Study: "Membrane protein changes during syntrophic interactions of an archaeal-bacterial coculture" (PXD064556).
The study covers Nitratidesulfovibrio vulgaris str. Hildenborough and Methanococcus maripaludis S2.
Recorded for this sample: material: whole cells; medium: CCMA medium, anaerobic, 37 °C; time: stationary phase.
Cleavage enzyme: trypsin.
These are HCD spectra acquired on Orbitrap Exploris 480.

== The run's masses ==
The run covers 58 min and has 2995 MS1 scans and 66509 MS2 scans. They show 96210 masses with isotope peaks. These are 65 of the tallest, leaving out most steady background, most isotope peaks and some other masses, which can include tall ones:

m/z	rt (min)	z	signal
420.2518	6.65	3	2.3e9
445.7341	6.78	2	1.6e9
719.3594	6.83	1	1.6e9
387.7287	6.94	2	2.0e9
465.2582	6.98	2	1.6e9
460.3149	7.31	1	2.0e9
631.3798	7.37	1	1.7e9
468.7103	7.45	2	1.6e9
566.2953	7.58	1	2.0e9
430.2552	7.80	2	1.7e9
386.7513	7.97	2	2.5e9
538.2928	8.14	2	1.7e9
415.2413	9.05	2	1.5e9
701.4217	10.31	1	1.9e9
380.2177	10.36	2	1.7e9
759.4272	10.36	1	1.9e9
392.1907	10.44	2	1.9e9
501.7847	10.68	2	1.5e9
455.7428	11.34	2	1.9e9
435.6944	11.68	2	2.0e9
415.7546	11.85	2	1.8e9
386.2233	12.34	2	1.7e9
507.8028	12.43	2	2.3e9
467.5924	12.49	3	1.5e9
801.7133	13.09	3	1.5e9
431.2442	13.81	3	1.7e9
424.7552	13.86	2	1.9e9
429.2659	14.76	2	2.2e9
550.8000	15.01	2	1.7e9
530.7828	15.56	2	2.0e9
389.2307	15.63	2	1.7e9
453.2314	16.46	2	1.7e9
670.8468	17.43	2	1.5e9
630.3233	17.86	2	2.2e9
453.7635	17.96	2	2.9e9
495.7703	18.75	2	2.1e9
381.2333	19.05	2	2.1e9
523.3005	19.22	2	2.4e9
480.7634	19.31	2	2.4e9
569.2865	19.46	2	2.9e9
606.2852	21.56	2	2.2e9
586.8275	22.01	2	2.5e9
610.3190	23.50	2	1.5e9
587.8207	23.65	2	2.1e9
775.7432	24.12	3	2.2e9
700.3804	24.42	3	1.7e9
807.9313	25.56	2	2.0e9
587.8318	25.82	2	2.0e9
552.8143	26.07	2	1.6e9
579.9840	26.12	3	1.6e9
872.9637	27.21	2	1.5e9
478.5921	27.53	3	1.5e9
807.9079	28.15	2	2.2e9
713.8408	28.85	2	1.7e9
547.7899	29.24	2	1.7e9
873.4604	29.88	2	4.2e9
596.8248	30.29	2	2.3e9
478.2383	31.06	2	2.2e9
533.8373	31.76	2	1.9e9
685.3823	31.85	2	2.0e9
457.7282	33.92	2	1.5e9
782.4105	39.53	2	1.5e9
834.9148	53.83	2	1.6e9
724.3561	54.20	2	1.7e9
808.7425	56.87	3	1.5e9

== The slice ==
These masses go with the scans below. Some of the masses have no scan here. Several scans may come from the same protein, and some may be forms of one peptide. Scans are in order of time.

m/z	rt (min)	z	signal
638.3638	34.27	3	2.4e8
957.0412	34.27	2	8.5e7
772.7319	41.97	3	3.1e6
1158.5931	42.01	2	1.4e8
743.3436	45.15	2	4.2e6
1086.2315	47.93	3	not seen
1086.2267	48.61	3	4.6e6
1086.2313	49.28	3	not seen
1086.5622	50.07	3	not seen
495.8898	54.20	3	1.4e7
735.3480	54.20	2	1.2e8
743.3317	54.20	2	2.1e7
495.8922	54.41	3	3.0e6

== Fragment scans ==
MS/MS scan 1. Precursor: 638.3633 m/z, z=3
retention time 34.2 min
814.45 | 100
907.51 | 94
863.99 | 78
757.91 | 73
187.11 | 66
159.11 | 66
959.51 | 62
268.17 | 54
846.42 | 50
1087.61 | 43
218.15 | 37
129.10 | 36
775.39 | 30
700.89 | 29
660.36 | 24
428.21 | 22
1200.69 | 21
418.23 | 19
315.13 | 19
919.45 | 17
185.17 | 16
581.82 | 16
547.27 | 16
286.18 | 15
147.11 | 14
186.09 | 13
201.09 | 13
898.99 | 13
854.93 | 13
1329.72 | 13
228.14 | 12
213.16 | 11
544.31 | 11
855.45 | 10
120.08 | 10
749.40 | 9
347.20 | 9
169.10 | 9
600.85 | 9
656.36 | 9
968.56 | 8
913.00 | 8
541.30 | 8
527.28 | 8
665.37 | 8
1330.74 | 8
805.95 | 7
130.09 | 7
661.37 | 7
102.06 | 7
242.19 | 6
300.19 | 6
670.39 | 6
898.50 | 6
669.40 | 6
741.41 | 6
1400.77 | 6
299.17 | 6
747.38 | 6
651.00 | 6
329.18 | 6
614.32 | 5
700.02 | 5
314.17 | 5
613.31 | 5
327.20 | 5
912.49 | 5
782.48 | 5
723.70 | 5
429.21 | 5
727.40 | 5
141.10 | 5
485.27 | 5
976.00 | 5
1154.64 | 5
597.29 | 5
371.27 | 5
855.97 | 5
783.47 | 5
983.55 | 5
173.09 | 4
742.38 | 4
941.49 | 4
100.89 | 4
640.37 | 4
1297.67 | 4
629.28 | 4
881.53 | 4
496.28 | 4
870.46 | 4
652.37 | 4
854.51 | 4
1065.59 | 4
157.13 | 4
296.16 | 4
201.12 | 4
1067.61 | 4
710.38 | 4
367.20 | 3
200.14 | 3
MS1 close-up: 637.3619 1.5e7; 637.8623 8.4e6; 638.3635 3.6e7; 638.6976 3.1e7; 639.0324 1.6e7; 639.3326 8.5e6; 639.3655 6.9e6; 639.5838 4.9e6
Explained peaks: immonium E = 102.06; y(1)-H2O = 129.10; y(1)-NH3 = 130.09; y(1) = 147.11; a(2) = 159.11; b(2)-H2O = 169.10; internal AE-CO = 173.09; internal VL-CO = 185.17; internal NA = 186.09; b(2) = 187.11; y(2)-H2O = 200.14; internal AE = 201.09; y(2)-NH3 = 201.12; internal VL = 213.16; y(2) = 218.15; internal LN = 228.14; internal IK = 242.19; b(3)-H2O = 268.17; b(3) = 286.18; internal AEI-H2O = 296.16; internal LNA = 299.17; internal SVL = 300.19; internal AEI = 314.17; internal NAE = 315.13; internal VLN = 327.20; y(3)-H2O = 329.18; y(3) = 347.20; y(4) = 418.23; internal LNAE = 428.21; b(5)-NH3 = 496.28; y(10)^2 = 544.31; y(5) = 547.27; y(11)^2 = 600.85; y(12)-H2O^2 = 656.36; y(6) = 660.36; y(12)^2 = 665.37; y(13)^2 = 700.89; y(14)-NH3^2 = 749.40; y(14)^2 = 757.91; y(7) = 775.39; y(15)-NH3^2 = 805.95; y(15)^2 = 814.45; y(8) = 846.42; y(16)^2 = 863.99; y(17)-H2O^2 = 898.50; y(17)-NH3^2 = 898.99; y(17)^2 = 907.51; y(9)-H2O = 941.49; y(9) = 959.51; y(10) = 1087.61; y(11) = 1200.69; y(13) = 1400.77
Rank 1: VSVLNAEIKLADIEAEAK - almost certain
From: S-layer protein (slp, Q6M088, Methanococcus maripaludis)

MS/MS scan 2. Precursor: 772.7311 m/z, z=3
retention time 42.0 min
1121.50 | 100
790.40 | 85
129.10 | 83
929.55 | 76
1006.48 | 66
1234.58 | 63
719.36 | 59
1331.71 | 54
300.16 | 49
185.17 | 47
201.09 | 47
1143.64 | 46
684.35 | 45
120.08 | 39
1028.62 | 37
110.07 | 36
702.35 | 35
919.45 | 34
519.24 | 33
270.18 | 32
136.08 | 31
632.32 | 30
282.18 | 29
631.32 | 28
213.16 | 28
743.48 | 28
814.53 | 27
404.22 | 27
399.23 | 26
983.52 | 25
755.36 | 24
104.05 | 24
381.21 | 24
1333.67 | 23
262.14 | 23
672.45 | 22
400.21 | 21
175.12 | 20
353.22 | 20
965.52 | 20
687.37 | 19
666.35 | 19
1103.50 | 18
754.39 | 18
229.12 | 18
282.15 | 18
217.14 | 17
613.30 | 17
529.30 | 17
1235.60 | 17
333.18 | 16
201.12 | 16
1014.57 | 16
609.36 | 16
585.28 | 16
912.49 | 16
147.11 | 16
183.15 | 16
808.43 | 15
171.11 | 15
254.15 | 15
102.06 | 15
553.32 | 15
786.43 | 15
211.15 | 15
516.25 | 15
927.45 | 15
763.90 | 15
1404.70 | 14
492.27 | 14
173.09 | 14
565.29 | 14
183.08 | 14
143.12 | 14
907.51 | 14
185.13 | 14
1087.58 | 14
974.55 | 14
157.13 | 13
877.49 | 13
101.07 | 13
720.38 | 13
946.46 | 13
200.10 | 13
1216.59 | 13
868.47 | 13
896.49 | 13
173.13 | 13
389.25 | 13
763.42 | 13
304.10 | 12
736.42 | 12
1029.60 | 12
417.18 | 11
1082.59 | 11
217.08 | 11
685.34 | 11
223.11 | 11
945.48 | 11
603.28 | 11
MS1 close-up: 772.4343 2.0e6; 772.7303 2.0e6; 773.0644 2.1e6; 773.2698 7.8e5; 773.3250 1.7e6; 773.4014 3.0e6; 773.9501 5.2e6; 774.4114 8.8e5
Explained peaks: a(1) = 102.06; immonium M = 104.05; y(1)-H2O = 129.10; internal AV-CO = 143.12; y(1) = 147.11; internal IA-CO = 157.13; internal AV = 171.11; a(2) = 173.09; internal SL-CO = 173.13; b(2)-H2O = 183.08; internal PI-CO = 183.15; internal IA = 185.13; internal VL-CO = 185.17; b(2) = 201.09; internal SL = 201.12; internal PI = 211.15; internal VL = 213.16; internal SE = 217.08; internal LD = 229.12; y(2) = 262.14; internal AVV = 270.18; b(3)-H2O = 282.15; internal API = 282.18; b(3) = 300.16; y(3) = 333.18; internal APIA = 353.22; b(4) = 399.23; y(4) = 404.22; y(5) = 519.24; internal PIAVLD = 609.36; b(6)-H2O = 613.30; b(6) = 631.32; y(6) = 632.32; b(7)-H2O = 684.35; b(7) = 702.35; y(7) = 719.36; y(8) = 790.40; b(9) = 912.49; y(9) = 919.45; b(10)-H2O = 965.52; b(10) = 983.52; y(10) = 1006.48; b(11) = 1082.59; y(11)-H2O = 1103.50; y(11) = 1121.50; y(12)-H2O = 1216.59; y(12) = 1234.58; y(13) = 1333.67; y(14) = 1404.70
Rank 1: EAVVMTAPIAVLDSEASLDAADK - almost certain
From: S-layer protein (slp, Q6M088, Methanococcus maripaludis)

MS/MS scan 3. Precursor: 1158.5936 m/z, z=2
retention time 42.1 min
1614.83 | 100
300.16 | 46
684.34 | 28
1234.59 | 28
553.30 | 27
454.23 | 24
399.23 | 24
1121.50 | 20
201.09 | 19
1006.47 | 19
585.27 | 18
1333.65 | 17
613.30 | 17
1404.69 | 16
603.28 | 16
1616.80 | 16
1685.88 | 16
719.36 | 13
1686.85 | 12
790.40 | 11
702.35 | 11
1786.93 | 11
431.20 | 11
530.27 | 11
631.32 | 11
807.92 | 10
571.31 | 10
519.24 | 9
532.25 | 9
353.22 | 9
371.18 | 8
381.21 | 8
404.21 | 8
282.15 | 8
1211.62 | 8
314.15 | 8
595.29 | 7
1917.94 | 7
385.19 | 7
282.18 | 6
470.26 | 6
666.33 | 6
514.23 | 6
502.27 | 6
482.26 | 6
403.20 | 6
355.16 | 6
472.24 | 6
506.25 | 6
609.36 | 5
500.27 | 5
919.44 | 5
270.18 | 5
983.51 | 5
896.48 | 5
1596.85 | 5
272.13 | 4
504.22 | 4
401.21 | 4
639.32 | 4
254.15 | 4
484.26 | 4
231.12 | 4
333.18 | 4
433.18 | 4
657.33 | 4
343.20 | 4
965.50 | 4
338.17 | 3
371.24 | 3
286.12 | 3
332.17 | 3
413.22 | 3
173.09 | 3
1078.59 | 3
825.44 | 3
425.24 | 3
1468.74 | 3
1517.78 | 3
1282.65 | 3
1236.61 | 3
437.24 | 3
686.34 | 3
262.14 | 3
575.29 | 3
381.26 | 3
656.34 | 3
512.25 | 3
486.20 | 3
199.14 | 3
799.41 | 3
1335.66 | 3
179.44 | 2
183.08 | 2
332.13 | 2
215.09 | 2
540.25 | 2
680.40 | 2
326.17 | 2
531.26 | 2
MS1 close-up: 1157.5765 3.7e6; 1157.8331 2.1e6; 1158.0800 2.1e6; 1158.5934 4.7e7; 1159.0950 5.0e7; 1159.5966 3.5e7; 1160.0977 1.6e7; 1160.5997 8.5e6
Same neutral mass as scan 2, at another charge and at about the same time. Recurring here: scan 2's y(7), y(8), y(9), y(10), y(11), y(12), y(13) and y(14).
Explained peaks: a(2) = 173.09; b(2)-H2O = 183.08; internal VV = 199.14; b(2) = 201.09; internal VM = 231.12; y(2) = 262.14; internal AVV = 270.18; b(3)-H2O = 282.15; internal API = 282.18; b(3) = 300.16; internal VMT-H2O = 314.15; internal VMT = 332.17; y(3) = 333.18; internal APIA = 353.22; b(4)-H2O = 381.21; b(4) = 399.23; internal VMTA = 403.20; y(4) = 404.21; a(5) = 502.27; b(5)-H2O = 512.25; y(5) = 519.24; b(5) = 530.27; internal PIAVLD = 609.36; b(6)-H2O = 613.30; b(6) = 631.32; b(7)-H2O = 684.34; b(7) = 702.35; y(7) = 719.36; y(8) = 790.40; b(8) = 799.41; y(16)^2 = 807.92; y(9) = 919.44; y(10) = 1006.47; y(11) = 1121.50; y(12) = 1234.59; y(13) = 1333.65; y(14) = 1404.69; y(15) = 1517.78; y(16) = 1614.83; y(17) = 1685.88; y(18) = 1786.93; y(19) = 1917.94
Rank 1: EAVVMTAPIAVLDSEASLDAADK - almost certain
From: S-layer protein (slp, Q6M088, Methanococcus maripaludis)

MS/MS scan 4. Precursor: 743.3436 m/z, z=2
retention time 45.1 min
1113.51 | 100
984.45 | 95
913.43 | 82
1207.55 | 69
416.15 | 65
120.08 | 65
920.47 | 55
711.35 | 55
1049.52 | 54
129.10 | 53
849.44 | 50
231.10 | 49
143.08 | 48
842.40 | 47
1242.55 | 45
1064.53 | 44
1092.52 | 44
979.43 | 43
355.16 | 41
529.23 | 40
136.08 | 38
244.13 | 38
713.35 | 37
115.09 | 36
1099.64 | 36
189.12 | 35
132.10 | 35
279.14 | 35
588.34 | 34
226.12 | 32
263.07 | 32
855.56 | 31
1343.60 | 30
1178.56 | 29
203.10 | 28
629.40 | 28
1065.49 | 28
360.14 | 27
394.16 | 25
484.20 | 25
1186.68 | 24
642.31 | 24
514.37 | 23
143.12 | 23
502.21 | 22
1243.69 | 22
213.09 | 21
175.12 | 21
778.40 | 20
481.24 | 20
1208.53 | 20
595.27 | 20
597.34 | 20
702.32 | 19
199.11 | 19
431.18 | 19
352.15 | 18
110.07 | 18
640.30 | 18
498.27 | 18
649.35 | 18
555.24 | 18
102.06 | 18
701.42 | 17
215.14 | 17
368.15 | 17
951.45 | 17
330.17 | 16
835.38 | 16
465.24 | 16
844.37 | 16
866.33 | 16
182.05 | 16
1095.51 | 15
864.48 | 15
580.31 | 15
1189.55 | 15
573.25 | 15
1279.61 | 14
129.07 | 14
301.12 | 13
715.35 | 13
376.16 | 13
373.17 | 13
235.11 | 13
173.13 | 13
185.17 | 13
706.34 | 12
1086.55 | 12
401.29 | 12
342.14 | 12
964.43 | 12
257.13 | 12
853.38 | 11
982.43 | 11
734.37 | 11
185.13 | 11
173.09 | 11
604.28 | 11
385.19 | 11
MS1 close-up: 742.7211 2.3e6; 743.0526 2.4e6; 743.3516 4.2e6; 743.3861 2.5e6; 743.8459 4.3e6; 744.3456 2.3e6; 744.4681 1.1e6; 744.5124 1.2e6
Explained peaks: immonium E = 102.06; a(2) = 115.09; y(1) = 132.10; b(2) = 143.08; y(2)-CH4SO = 215.14; b(3)-H2O = 226.12; b(3) = 244.13; y(2) = 279.14; y(3)-CH4SO = 352.15; b(4)-H2O = 355.16; internal TEE = 360.14; b(4) = 373.17; y(3) = 416.15; y(4)-CH4SO = 465.24; b(5)-H2O = 484.20; b(5) = 502.21; y(4) = 529.23; b(6)-H2O = 555.24; b(6) = 573.25; y(5) = 642.31; y(6)-CH4SO = 649.35; prec-CH4SO^2 = 711.35; y(6) = 713.35; y(7)-CH4SO = 778.40; y(7) = 842.40; b(9) = 844.37; y(8)-CH4SO = 849.44; y(8) = 913.43; y(9)-CH4SO = 920.47; y(10)-CH4SO = 1049.52; y(10)-H2O = 1095.51; y(10) = 1113.51; y(11)-CH4SO = 1178.56; b(12)-H2O = 1189.55; b(12) = 1207.55; y(11) = 1242.55; y(12)-CH4SO = 1279.61; y(12) = 1343.60
Rank 1: AATEEAAEALIDM(ox)L + a sodium ion in place of a proton (+21.982 Da) (site open) - highly likely
From: S-layer protein (slp, Q6M088, Methanococcus maripaludis)

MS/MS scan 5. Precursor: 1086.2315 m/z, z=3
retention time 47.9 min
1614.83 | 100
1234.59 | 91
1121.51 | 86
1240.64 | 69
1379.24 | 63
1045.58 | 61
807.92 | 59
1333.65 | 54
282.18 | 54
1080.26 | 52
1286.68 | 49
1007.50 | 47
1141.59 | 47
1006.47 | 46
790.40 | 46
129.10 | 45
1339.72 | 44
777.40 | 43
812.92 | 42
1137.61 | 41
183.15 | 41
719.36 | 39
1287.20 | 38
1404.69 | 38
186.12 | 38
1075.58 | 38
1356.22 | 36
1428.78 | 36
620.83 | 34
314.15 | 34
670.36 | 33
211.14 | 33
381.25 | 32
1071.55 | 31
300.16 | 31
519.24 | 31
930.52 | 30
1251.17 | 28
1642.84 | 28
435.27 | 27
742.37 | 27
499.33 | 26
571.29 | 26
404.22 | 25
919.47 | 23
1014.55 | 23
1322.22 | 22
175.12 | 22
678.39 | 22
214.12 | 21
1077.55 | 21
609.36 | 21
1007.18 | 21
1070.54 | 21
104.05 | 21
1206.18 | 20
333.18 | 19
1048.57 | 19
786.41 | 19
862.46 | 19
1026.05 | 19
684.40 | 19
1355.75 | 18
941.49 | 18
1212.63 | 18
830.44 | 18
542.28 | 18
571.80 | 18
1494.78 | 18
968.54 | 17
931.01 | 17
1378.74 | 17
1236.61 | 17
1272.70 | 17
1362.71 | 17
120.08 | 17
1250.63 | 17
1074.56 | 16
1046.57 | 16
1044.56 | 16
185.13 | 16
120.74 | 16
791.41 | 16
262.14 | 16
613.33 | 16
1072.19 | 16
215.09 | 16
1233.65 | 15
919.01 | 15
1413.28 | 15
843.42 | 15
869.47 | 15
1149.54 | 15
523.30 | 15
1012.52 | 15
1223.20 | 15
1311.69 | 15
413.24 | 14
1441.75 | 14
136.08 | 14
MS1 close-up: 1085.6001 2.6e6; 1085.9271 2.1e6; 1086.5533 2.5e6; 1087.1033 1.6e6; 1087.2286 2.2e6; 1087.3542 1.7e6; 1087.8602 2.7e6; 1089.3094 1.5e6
Compared with scan 3, this peptide measures about 940.50 Da heavier. The peaks in common include scan 3's y(8), y(10), y(11), y(12), y(13), y(14), y(16) and y(16)^2. Shifted by that mass: that scan's b(2) to 1141.59 (b(11) here), b(3) to 1240.64 (b(12) here), b(4) to 1339.72 (b(13) here), b(7) to 1642.84 (b(16) here).
Explained peaks: immonium M = 104.05; y(1)-H2O = 129.10; internal PI-CO = 183.15; b(2) = 185.13; internal PI = 211.14; y(2) = 262.14; internal API = 282.18; b(3) = 300.16; y(3) = 333.18; internal PIAV = 381.25; y(4) = 404.22; b(4) = 413.24; y(5) = 519.24; b(5) = 542.28; b(11)^2 = 571.29; internal PIAVLD = 609.36; b(6) = 613.33; b(12)^2 = 620.83; b(13)^2 = 670.36; y(7) = 719.36; b(7) = 742.37; b(15)-H2O^2 = 777.40; b(15)^2 = 786.41; y(8) = 790.40; y(16)^2 = 807.92; b(16)-H2O^2 = 812.92; b(9) = 941.49; y(10) = 1006.47; b(10) = 1070.54; y(11) = 1121.51; b(11) = 1141.59; y(12) = 1234.59; b(12) = 1240.64; y(13) = 1333.65; b(13) = 1339.72; y(14) = 1404.69; y(16) = 1614.83; b(16) = 1642.84
Rank 1: LADIEAEAKEAVVMTAPIAVLDSEASLDAADK - almost certain
From: S-layer protein (slp, Q6M088, Methanococcus maripaludis)

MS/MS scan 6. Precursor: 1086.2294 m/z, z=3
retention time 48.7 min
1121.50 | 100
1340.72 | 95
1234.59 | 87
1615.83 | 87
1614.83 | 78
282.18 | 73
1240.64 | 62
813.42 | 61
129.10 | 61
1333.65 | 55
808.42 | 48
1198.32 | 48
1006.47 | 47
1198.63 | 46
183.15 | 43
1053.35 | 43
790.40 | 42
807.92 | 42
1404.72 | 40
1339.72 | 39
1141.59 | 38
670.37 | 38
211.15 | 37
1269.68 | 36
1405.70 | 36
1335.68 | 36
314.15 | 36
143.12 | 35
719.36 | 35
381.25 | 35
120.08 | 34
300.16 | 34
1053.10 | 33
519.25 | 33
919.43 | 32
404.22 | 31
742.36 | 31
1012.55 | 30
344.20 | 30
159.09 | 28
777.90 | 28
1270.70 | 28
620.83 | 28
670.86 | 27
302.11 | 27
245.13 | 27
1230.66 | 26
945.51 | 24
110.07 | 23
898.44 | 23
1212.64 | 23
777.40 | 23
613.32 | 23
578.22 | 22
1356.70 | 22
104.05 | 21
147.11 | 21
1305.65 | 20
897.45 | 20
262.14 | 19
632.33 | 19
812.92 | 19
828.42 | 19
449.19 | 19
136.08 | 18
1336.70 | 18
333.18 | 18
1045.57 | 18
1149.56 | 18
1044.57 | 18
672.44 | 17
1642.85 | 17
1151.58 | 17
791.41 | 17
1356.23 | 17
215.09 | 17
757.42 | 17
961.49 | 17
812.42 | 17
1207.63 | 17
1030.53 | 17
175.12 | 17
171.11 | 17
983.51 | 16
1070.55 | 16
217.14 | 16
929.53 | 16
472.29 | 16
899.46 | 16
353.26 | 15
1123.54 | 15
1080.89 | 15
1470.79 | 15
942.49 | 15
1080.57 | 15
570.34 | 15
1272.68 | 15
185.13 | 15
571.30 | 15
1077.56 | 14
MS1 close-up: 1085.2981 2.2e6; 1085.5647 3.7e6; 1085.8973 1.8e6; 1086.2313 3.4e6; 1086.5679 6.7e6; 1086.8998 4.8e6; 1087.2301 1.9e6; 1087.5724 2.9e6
The same precursor as scan 5. The peaks in common include that scan's y(8), y(10), y(11), y(12), y(13), y(14), y(16) and y(16)^2.
Explained peaks: immonium M = 104.05; y(1)-H2O = 129.10; internal AV-CO = 143.12; y(1) = 147.11; internal AV = 171.11; internal PI-CO = 183.15; b(2) = 185.13; internal PI = 211.15; y(2) = 262.14; internal API = 282.18; b(3) = 300.16; y(3) = 333.18; internal PIAV = 381.25; y(4) = 404.22; y(5) = 519.25; b(11)^2 = 571.30; b(6) = 613.32; b(12)^2 = 620.83; y(6) = 632.33; b(13)^2 = 670.37; y(7) = 719.36; b(7) = 742.36; b(15)-H2O^2 = 777.40; b(15)-NH3^2 = 777.90; y(8) = 790.40; y(16)^2 = 807.92; y(16)^2+i = 808.42; b(16)-H2O^2 = 812.92; b(16)-NH3^2 = 813.42; y(9) = 919.43; y(10) = 1006.47; b(10) = 1070.55; prec-NH3^3 = 1080.57; y(11) = 1121.50; b(11) = 1141.59; y(12) = 1234.59; b(12) = 1240.64; b(25)^2 = 1269.68; y(13) = 1333.65; b(13) = 1339.72; y(14) = 1404.72; b(14) = 1470.79; y(16) = 1614.83; y(16)+i = 1615.83; b(16) = 1642.85
Rank 1: LADIEAEAKEAVVMTAPIAVLDSEASLDAADK - almost certain
From: S-layer protein (slp, Q6M088, Methanococcus maripaludis)

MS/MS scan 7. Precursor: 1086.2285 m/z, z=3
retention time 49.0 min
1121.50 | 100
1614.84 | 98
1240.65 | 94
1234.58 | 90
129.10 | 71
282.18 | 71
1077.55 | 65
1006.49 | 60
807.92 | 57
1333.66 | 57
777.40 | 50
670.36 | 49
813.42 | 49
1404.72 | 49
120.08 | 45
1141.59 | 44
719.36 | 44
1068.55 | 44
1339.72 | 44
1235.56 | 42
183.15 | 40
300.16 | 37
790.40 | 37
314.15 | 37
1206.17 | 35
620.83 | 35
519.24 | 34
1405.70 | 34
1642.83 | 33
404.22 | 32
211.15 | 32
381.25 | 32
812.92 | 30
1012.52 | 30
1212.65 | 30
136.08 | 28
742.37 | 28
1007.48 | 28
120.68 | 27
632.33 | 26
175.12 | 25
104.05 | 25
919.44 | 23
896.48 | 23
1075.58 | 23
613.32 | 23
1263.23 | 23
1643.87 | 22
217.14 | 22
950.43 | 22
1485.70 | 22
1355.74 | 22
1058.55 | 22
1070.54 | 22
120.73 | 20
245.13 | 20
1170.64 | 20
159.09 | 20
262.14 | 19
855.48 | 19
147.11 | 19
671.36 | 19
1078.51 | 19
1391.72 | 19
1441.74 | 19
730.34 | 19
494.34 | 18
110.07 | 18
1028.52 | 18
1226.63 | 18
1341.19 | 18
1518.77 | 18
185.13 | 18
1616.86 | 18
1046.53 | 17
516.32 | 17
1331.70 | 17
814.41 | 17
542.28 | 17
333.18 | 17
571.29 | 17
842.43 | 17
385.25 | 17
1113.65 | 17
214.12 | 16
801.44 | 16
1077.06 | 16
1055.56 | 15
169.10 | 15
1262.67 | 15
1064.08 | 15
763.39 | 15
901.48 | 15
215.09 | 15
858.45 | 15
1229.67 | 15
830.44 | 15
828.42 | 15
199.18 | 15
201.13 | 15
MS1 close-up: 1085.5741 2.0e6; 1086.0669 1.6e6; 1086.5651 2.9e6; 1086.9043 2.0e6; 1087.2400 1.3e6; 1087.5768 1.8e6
Same precursor as scan 6 and at about the same time. Shared peaks include scan 6's y(7), y(8), y(9), y(11), y(12), y(13), y(16) and y(16)^2.
Explained peaks: immonium M = 104.05; y(1)-H2O = 129.10; y(1) = 147.11; internal AP = 169.10; internal PI-CO = 183.15; b(2) = 185.13; internal SL = 201.13; internal PI = 211.15; y(2) = 262.14; internal API = 282.18; b(3) = 300.16; y(3) = 333.18; internal PIAV = 381.25; y(4) = 404.22; internal PIAVL = 494.34; y(5) = 519.24; b(5) = 542.28; b(11)^2 = 571.29; b(6) = 613.32; b(12)^2 = 620.83; y(6) = 632.33; b(13)^2 = 670.36; y(7) = 719.36; b(7) = 742.37; b(15)-H2O^2 = 777.40; y(8) = 790.40; y(16)^2 = 807.92; b(16)-H2O^2 = 812.92; b(16)-NH3^2 = 813.42; y(9) = 919.44; y(21)^2 = 1058.55; b(10) = 1070.54; y(11) = 1121.50; b(11) = 1141.59; a(12) = 1212.65; y(12) = 1234.58; b(12) = 1240.65; y(13) = 1333.66; b(13) = 1339.72; y(16) = 1614.84; b(16) = 1642.83
Rank 1: LADIEAEAKEAVVMTAPIAVLDSEASLDAADK - almost certain
From: S-layer protein (slp, Q6M088, Methanococcus maripaludis)

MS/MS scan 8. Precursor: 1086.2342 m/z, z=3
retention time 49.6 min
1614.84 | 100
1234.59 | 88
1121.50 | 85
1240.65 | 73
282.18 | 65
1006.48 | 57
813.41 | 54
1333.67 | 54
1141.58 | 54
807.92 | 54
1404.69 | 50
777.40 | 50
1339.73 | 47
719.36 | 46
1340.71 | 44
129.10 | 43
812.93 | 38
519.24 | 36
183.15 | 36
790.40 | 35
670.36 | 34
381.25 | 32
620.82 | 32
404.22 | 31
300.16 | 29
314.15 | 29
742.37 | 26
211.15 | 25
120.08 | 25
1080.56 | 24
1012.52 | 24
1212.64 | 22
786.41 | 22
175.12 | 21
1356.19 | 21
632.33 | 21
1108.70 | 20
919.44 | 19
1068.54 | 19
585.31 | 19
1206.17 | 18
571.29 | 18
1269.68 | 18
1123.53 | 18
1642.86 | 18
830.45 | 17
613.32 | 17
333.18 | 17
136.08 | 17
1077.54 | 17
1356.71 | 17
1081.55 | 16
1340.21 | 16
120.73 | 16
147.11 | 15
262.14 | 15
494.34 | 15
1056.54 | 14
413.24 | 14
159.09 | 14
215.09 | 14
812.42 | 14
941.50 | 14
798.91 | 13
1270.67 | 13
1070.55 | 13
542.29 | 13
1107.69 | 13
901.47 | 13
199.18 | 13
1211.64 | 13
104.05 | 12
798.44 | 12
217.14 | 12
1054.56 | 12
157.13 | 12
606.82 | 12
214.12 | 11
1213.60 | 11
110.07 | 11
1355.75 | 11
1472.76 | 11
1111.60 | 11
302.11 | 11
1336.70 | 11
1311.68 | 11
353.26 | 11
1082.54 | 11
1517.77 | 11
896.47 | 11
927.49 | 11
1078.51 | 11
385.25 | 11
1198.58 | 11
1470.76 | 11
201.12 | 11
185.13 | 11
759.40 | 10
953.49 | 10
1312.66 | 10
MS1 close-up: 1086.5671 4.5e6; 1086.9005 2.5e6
Same precursor as scan 5, but 2 min later. Shared peaks include that scan's y(8), y(10), y(11), y(12), y(13), y(14), y(16) and y(16)^2.
Explained peaks: immonium M = 104.05; y(1)-H2O = 129.10; y(1) = 147.11; a(2) = 157.13; internal PI-CO = 183.15; b(2) = 185.13; internal SL = 201.12; internal PI = 211.15; y(2) = 262.14; internal API = 282.18; b(3) = 300.16; y(3) = 333.18; internal PIAV = 381.25; a(4) = 385.25; y(4) = 404.22; b(4) = 413.24; internal PIAVL = 494.34; y(5) = 519.24; b(5) = 542.29; b(11)^2 = 571.29; b(6) = 613.32; b(12)^2 = 620.82; y(6) = 632.33; b(13)^2 = 670.36; y(7) = 719.36; b(7) = 742.37; y(15)^2 = 759.40; b(15)-H2O^2 = 777.40; b(15)^2 = 786.41; y(8) = 790.40; y(16)-H2O^2 = 798.91; y(16)^2 = 807.92; b(16)-H2O^2 = 812.93; b(8) = 813.41; y(9) = 919.44; b(9) = 941.50; b(19)-H2O^2 = 953.49; y(10) = 1006.48; b(10) = 1070.55; prec-NH3^3 = 1080.56; y(11) = 1121.50; b(11) = 1141.58; y(12) = 1234.59; b(12) = 1240.65; b(25)^2 = 1269.68; y(13) = 1333.67; b(13) = 1339.73; y(14) = 1404.69; b(14) = 1470.76; y(15) = 1517.77; y(16) = 1614.84; b(16) = 1642.86
Rank 1: LADIEAEAKEAVVMTAPIAVLDSEASLDAADK - almost certain
From: S-layer protein (slp, Q6M088, Methanococcus maripaludis)

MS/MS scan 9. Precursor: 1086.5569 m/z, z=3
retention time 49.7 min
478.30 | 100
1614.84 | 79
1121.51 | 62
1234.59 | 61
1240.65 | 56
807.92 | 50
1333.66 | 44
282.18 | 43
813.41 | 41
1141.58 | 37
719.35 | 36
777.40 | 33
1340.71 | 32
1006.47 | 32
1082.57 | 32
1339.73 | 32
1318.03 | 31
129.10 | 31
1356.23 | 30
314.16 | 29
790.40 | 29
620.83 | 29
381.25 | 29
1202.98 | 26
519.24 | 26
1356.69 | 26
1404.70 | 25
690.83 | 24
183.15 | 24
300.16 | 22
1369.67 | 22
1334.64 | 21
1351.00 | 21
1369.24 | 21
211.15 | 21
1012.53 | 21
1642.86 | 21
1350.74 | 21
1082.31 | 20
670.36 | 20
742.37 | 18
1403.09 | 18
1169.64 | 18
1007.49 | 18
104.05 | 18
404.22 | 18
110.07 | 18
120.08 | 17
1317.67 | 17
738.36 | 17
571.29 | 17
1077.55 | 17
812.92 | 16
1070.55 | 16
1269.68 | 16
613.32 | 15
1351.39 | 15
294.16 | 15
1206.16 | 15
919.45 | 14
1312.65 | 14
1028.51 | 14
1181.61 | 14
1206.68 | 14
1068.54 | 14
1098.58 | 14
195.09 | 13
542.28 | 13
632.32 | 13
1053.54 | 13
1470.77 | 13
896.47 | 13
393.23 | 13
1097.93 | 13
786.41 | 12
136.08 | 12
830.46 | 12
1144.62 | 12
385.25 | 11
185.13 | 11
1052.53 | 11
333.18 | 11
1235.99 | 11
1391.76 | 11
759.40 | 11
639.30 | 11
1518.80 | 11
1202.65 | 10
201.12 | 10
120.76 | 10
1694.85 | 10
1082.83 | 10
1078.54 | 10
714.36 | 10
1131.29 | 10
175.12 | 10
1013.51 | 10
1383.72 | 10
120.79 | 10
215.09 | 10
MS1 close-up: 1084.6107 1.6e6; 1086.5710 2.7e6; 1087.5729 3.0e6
Explained peaks: immonium M = 104.05; y(1)-H2O = 129.10; internal PI-CO = 183.15; b(2) = 185.13; internal SL = 201.12; internal PI = 211.15; internal API = 282.18; b(3) = 300.16; y(3) = 333.18; internal PIAV = 381.25; y(4) = 404.22; y(5) = 519.24; b(5) = 542.28; b(11)^2 = 571.29; b(6) = 613.32; b(12)^2 = 620.83; y(6) = 632.32; b(13)^2 = 670.36; y(7) = 719.35; b(7) = 742.37; y(15)^2 = 759.40; b(15)-H2O^2 = 777.40; b(15)^2 = 786.41; y(8) = 790.40; y(16)^2 = 807.92; b(16)-H2O^2 = 812.92; b(8) = 813.41; y(9) = 919.45; y(10) = 1006.47; b(10)-H2O = 1052.53; b(10)-H2O+i = 1053.54; b(10) = 1070.55; y(11) = 1121.51; b(11) = 1141.58; b(23)^2 = 1169.64; y(12) = 1234.59; b(12) = 1240.65; b(25)^2 = 1269.68; y(13) = 1333.66; b(13) = 1339.73; y(14) = 1404.70; b(14) = 1470.77; y(16) = 1614.84; b(16) = 1642.86
Rank 1: LADIEAEAKEAVVMTAPIAVLDSEASLDAADK isolated at M+1 - almost certain
From: S-layer protein (slp, Q6M088, Methanococcus maripaludis)

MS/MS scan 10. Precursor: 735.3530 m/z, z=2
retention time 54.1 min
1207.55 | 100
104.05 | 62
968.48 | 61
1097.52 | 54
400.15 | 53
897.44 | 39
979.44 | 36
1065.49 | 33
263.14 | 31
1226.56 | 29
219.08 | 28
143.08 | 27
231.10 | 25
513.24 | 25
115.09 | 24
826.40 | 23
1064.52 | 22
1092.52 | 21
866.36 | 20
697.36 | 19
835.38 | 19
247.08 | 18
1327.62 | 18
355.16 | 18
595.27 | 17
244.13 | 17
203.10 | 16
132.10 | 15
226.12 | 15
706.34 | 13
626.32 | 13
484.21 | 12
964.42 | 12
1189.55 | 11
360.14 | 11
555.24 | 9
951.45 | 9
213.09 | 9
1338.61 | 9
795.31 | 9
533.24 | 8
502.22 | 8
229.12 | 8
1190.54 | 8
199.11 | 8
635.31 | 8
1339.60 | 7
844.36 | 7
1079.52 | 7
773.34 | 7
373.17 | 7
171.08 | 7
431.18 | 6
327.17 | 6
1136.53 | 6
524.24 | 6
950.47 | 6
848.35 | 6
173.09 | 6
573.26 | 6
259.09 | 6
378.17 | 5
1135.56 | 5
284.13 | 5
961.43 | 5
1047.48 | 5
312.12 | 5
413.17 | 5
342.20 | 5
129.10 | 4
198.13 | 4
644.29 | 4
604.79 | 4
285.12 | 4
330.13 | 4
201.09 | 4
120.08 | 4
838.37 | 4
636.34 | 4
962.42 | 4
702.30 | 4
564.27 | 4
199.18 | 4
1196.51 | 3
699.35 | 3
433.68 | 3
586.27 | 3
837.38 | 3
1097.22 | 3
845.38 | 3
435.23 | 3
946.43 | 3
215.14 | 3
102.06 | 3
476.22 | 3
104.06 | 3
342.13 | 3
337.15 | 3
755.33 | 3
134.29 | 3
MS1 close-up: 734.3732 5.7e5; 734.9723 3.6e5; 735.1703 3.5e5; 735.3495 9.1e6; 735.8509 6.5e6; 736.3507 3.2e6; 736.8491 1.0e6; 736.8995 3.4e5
Against scan 4, the neutral mass is about 15.98 Da lighter. Recurring here: scan 4's b(2), b(3), b(4), b(5), b(6), b(12) and y(1). Moved by the same mass: that scan's y(4) to 513.24, y(5) to 626.32, y(6) to 697.36, y(7) to 826.40, y(8) to 897.44.
Explained peaks: immonium E = 102.06; immonium M = 104.05; a(2) = 115.09; y(1) = 132.10; b(2) = 143.08; internal AT = 173.09; internal EA = 201.09; internal TE-CO = 203.10; internal TE-H2O = 213.09; b(3)-H2O = 226.12; internal TE = 231.10; b(3) = 244.13; internal EE = 259.09; y(2) = 263.14; internal EEA-H2O = 312.12; internal EEA = 330.13; b(4)-H2O = 355.16; internal TEE = 360.14; b(4) = 373.17; y(3) = 400.15; internal ATEE = 431.18; internal ALID(na) = 435.23; b(5)-H2O = 484.21; b(5) = 502.22; y(4) = 513.24; b(6)-H2O = 555.24; b(6) = 573.26; y(5) = 626.32; b(7) = 644.29; y(6) = 697.36; b(8)-H2O = 755.33; b(8) = 773.34; y(7) = 826.40; y(8) = 897.44; y(9)-H2O = 950.47; y(9) = 968.48; y(10)-H2O = 1079.52; y(10) = 1097.52; b(12) = 1207.55; y(11) = 1226.56; y(12) = 1327.62
Rank 1: AATEEAAEALIDML + a sodium ion in place of a proton (+21.982 Da) (site open) - highly likely
From: S-layer protein (slp, Q6M088, Methanococcus maripaludis)

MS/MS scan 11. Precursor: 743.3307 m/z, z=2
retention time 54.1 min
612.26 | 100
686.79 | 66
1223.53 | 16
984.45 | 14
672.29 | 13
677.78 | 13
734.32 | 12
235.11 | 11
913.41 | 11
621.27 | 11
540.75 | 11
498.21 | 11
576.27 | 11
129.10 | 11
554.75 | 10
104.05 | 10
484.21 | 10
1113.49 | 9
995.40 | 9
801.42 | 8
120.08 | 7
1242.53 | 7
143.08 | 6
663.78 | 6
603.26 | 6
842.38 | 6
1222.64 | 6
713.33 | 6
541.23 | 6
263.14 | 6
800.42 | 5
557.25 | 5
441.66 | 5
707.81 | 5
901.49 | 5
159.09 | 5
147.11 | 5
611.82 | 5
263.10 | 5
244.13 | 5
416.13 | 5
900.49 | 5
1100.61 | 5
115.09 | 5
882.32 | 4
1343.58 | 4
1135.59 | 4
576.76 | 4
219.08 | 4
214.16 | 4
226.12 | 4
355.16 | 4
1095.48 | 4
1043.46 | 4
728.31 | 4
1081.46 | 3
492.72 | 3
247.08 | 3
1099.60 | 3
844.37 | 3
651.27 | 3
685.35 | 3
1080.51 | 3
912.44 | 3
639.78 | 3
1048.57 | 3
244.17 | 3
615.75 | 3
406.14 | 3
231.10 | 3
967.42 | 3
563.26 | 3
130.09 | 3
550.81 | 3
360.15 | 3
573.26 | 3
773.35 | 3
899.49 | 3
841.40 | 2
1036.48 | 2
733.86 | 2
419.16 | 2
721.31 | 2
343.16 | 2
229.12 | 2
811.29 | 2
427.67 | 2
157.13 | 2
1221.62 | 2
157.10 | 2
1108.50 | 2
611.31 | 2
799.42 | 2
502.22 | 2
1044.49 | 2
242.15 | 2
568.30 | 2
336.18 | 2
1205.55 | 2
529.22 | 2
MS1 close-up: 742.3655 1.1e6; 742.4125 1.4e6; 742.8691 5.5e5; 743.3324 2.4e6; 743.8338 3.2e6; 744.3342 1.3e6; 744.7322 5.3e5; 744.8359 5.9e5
Relative to scan 10, the neutral mass is about 15.96 Da heavier. The peaks in common include that scan's b(2), b(3), b(5), b(6), b(8) and y(2). Shifted by that mass: scan 10's b(12) to 1223.53, y(6) to 713.33, y(8) to 913.41, y(9) to 984.45, y(10) to 1113.49.
Explained peaks: immonium M = 104.05; a(2) = 115.09; b(2) = 143.08; b(3)-H2O = 226.12; b(3) = 244.13; y(2) = 263.14; internal AAEA = 343.16; b(4)-H2O = 355.16; y(3) = 416.13; b(5)-H2O = 484.21; b(5) = 502.22; y(4) = 529.22; b(6) = 573.26; y(6) = 713.33; prec-H2O^2 = 734.32; b(8) = 773.35; y(7) = 842.38; b(9) = 844.37; y(8) = 913.41; y(9) = 984.45; y(10)-H2O = 1095.48; y(10) = 1113.49; b(12) = 1223.53; y(11) = 1242.53; y(12) = 1343.58
Rank 1: AATEEAAEALIDML with a potassium ion in place of a proton (+37.956 Da) (unlocalised) - highly likely
From: S-layer protein (slp, Q6M088, Methanococcus maripaludis)

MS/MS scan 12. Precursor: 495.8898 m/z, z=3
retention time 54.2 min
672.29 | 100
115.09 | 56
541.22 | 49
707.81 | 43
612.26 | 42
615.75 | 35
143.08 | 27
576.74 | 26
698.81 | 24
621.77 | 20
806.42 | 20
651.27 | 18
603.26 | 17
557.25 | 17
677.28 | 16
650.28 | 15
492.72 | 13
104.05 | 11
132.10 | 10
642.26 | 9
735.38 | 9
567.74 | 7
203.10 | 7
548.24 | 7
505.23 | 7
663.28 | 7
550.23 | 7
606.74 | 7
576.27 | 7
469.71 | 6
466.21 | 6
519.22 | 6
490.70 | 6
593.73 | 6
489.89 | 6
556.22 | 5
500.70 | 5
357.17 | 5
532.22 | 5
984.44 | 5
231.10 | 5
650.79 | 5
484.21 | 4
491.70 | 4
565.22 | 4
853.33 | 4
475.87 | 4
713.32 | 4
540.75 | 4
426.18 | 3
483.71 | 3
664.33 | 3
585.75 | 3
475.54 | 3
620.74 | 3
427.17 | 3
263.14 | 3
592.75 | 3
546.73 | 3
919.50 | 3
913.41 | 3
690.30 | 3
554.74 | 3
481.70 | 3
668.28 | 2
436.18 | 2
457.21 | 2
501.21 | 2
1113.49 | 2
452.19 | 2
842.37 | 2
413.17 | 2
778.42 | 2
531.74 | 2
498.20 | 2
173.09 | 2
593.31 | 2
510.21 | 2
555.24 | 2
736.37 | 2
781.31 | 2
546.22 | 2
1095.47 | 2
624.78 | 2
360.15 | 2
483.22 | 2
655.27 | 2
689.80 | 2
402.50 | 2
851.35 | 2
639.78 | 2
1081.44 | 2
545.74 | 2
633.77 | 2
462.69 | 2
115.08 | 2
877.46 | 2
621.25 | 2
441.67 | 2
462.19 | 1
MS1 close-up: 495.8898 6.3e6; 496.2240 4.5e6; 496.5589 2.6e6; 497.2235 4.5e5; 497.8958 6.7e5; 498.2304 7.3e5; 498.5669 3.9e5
The same neutral mass as scan 11, at another charge and at about the same time. A modification may sit on another residue here, which would move the fragments between the two sites. Shared peaks include that scan's b(2), y(2), y(7), y(8), y(9) and y(10).
Explained peaks: immonium M = 104.05; a(2) = 115.09; y(1) = 132.10; b(2) = 143.08; y(2) = 263.14; b(5)-H2O = 484.21; prec-H2O^3 = 489.89; y(7) = 842.37; y(8) = 913.41; y(9) = 984.44; y(10)-H2O = 1095.47; y(10) = 1113.49
Rank 1: AATEEAAEALIDML with a calcium ion in place of two protons (+37.947 Da); the site is not settled - more likely than not
From: S-layer protein (slp, Q6M088, Methanococcus maripaludis), if the peptide is right

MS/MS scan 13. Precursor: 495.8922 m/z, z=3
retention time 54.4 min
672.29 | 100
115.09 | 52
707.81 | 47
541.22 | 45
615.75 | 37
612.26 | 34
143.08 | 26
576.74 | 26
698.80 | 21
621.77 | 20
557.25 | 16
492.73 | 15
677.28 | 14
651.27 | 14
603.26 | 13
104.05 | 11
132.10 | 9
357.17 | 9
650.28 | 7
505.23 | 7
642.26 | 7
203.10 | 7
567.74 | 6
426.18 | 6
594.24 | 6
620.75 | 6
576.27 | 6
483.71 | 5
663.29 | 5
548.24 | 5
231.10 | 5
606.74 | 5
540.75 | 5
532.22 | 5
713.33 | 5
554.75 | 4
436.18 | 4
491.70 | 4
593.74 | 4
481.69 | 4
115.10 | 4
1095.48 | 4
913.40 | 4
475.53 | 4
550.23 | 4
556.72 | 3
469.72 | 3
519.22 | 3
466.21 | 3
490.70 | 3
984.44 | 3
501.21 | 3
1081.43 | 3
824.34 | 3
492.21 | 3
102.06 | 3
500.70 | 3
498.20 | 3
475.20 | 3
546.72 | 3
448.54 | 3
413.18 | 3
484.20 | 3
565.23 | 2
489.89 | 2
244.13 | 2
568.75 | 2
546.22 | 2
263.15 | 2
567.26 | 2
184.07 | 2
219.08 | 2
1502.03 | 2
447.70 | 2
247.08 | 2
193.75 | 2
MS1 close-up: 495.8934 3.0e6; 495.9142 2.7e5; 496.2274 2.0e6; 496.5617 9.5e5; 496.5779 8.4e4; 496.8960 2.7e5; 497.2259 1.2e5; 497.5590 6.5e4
Same neutral mass as scan 11, at another charge and at about the same time. Shared peaks include scan 11's b(2), b(3), y(2), y(6), y(8) and y(9).
Explained peaks: immonium E = 102.06; immonium M = 104.05; a(2) = 115.09; y(1) = 132.10; b(2) = 143.08; b(3) = 244.13; y(2) = 263.15; y(12)^3 = 448.54; b(5)-H2O = 484.20; prec-H2O^3 = 489.89; y(6) = 713.33; y(8) = 913.40; y(9) = 984.44; y(10)-H2O = 1095.48
Rank 1: AATEEAAEALIDML with a potassium ion in place of a proton (+37.956 Da); the site is not settled - about even
From: S-layer protein (slp, Q6M088, Methanococcus maripaludis), if the peptide is right

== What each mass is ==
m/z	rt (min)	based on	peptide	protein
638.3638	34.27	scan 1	VSVLNAEIKLADIEAEAK	slp
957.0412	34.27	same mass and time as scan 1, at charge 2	VSVLNAEIKLADIEAEAK	slp
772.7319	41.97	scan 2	EAVVMTAPIAVLDSEASLDAADK	slp
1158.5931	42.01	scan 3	EAVVMTAPIAVLDSEASLDAADK	slp
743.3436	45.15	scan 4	AATEEAAEALIDM(ox)L with a sodium ion in place of a proton (+21.982 Da); the site is not settled	slp
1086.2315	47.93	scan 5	LADIEAEAKEAVVMTAPIAVLDSEASLDAADK	slp
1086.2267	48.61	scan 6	LADIEAEAKEAVVMTAPIAVLDSEASLDAADK	slp
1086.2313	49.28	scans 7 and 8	LADIEAEAKEAVVMTAPIAVLDSEASLDAADK	slp
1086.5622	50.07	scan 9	LADIEAEAKEAVVMTAPIAVLDSEASLDAADK isolated at M+1	slp
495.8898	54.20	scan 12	AATEEAAEALIDML + a calcium ion in place of two protons (+37.947 Da) (site open) (uncertain)	slp, if the peptide is right
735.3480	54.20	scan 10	AATEEAAEALIDML + a sodium ion in place of a proton (+21.982 Da) (site open)	slp
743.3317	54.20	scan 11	AATEEAAEALIDML and a potassium ion in place of a proton (+37.956 Da), position not fixed by the fragments	slp
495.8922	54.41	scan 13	AATEEAAEALIDML, carrying a potassium ion in place of a proton (+37.956 Da) at an undetermined site (uncertain)	slp, if the peptide is right

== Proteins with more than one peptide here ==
- Scans 1, 2, 3, 4, 5, 6, 7, 8, 9, 10 and 11: 4 peptides of S-layer protein (slp, Q6M088, Methanococcus maripaludis). These scans cover residues 468-508 and 562-575 of its 575 residues. Scans 12 and 13 may belong here too.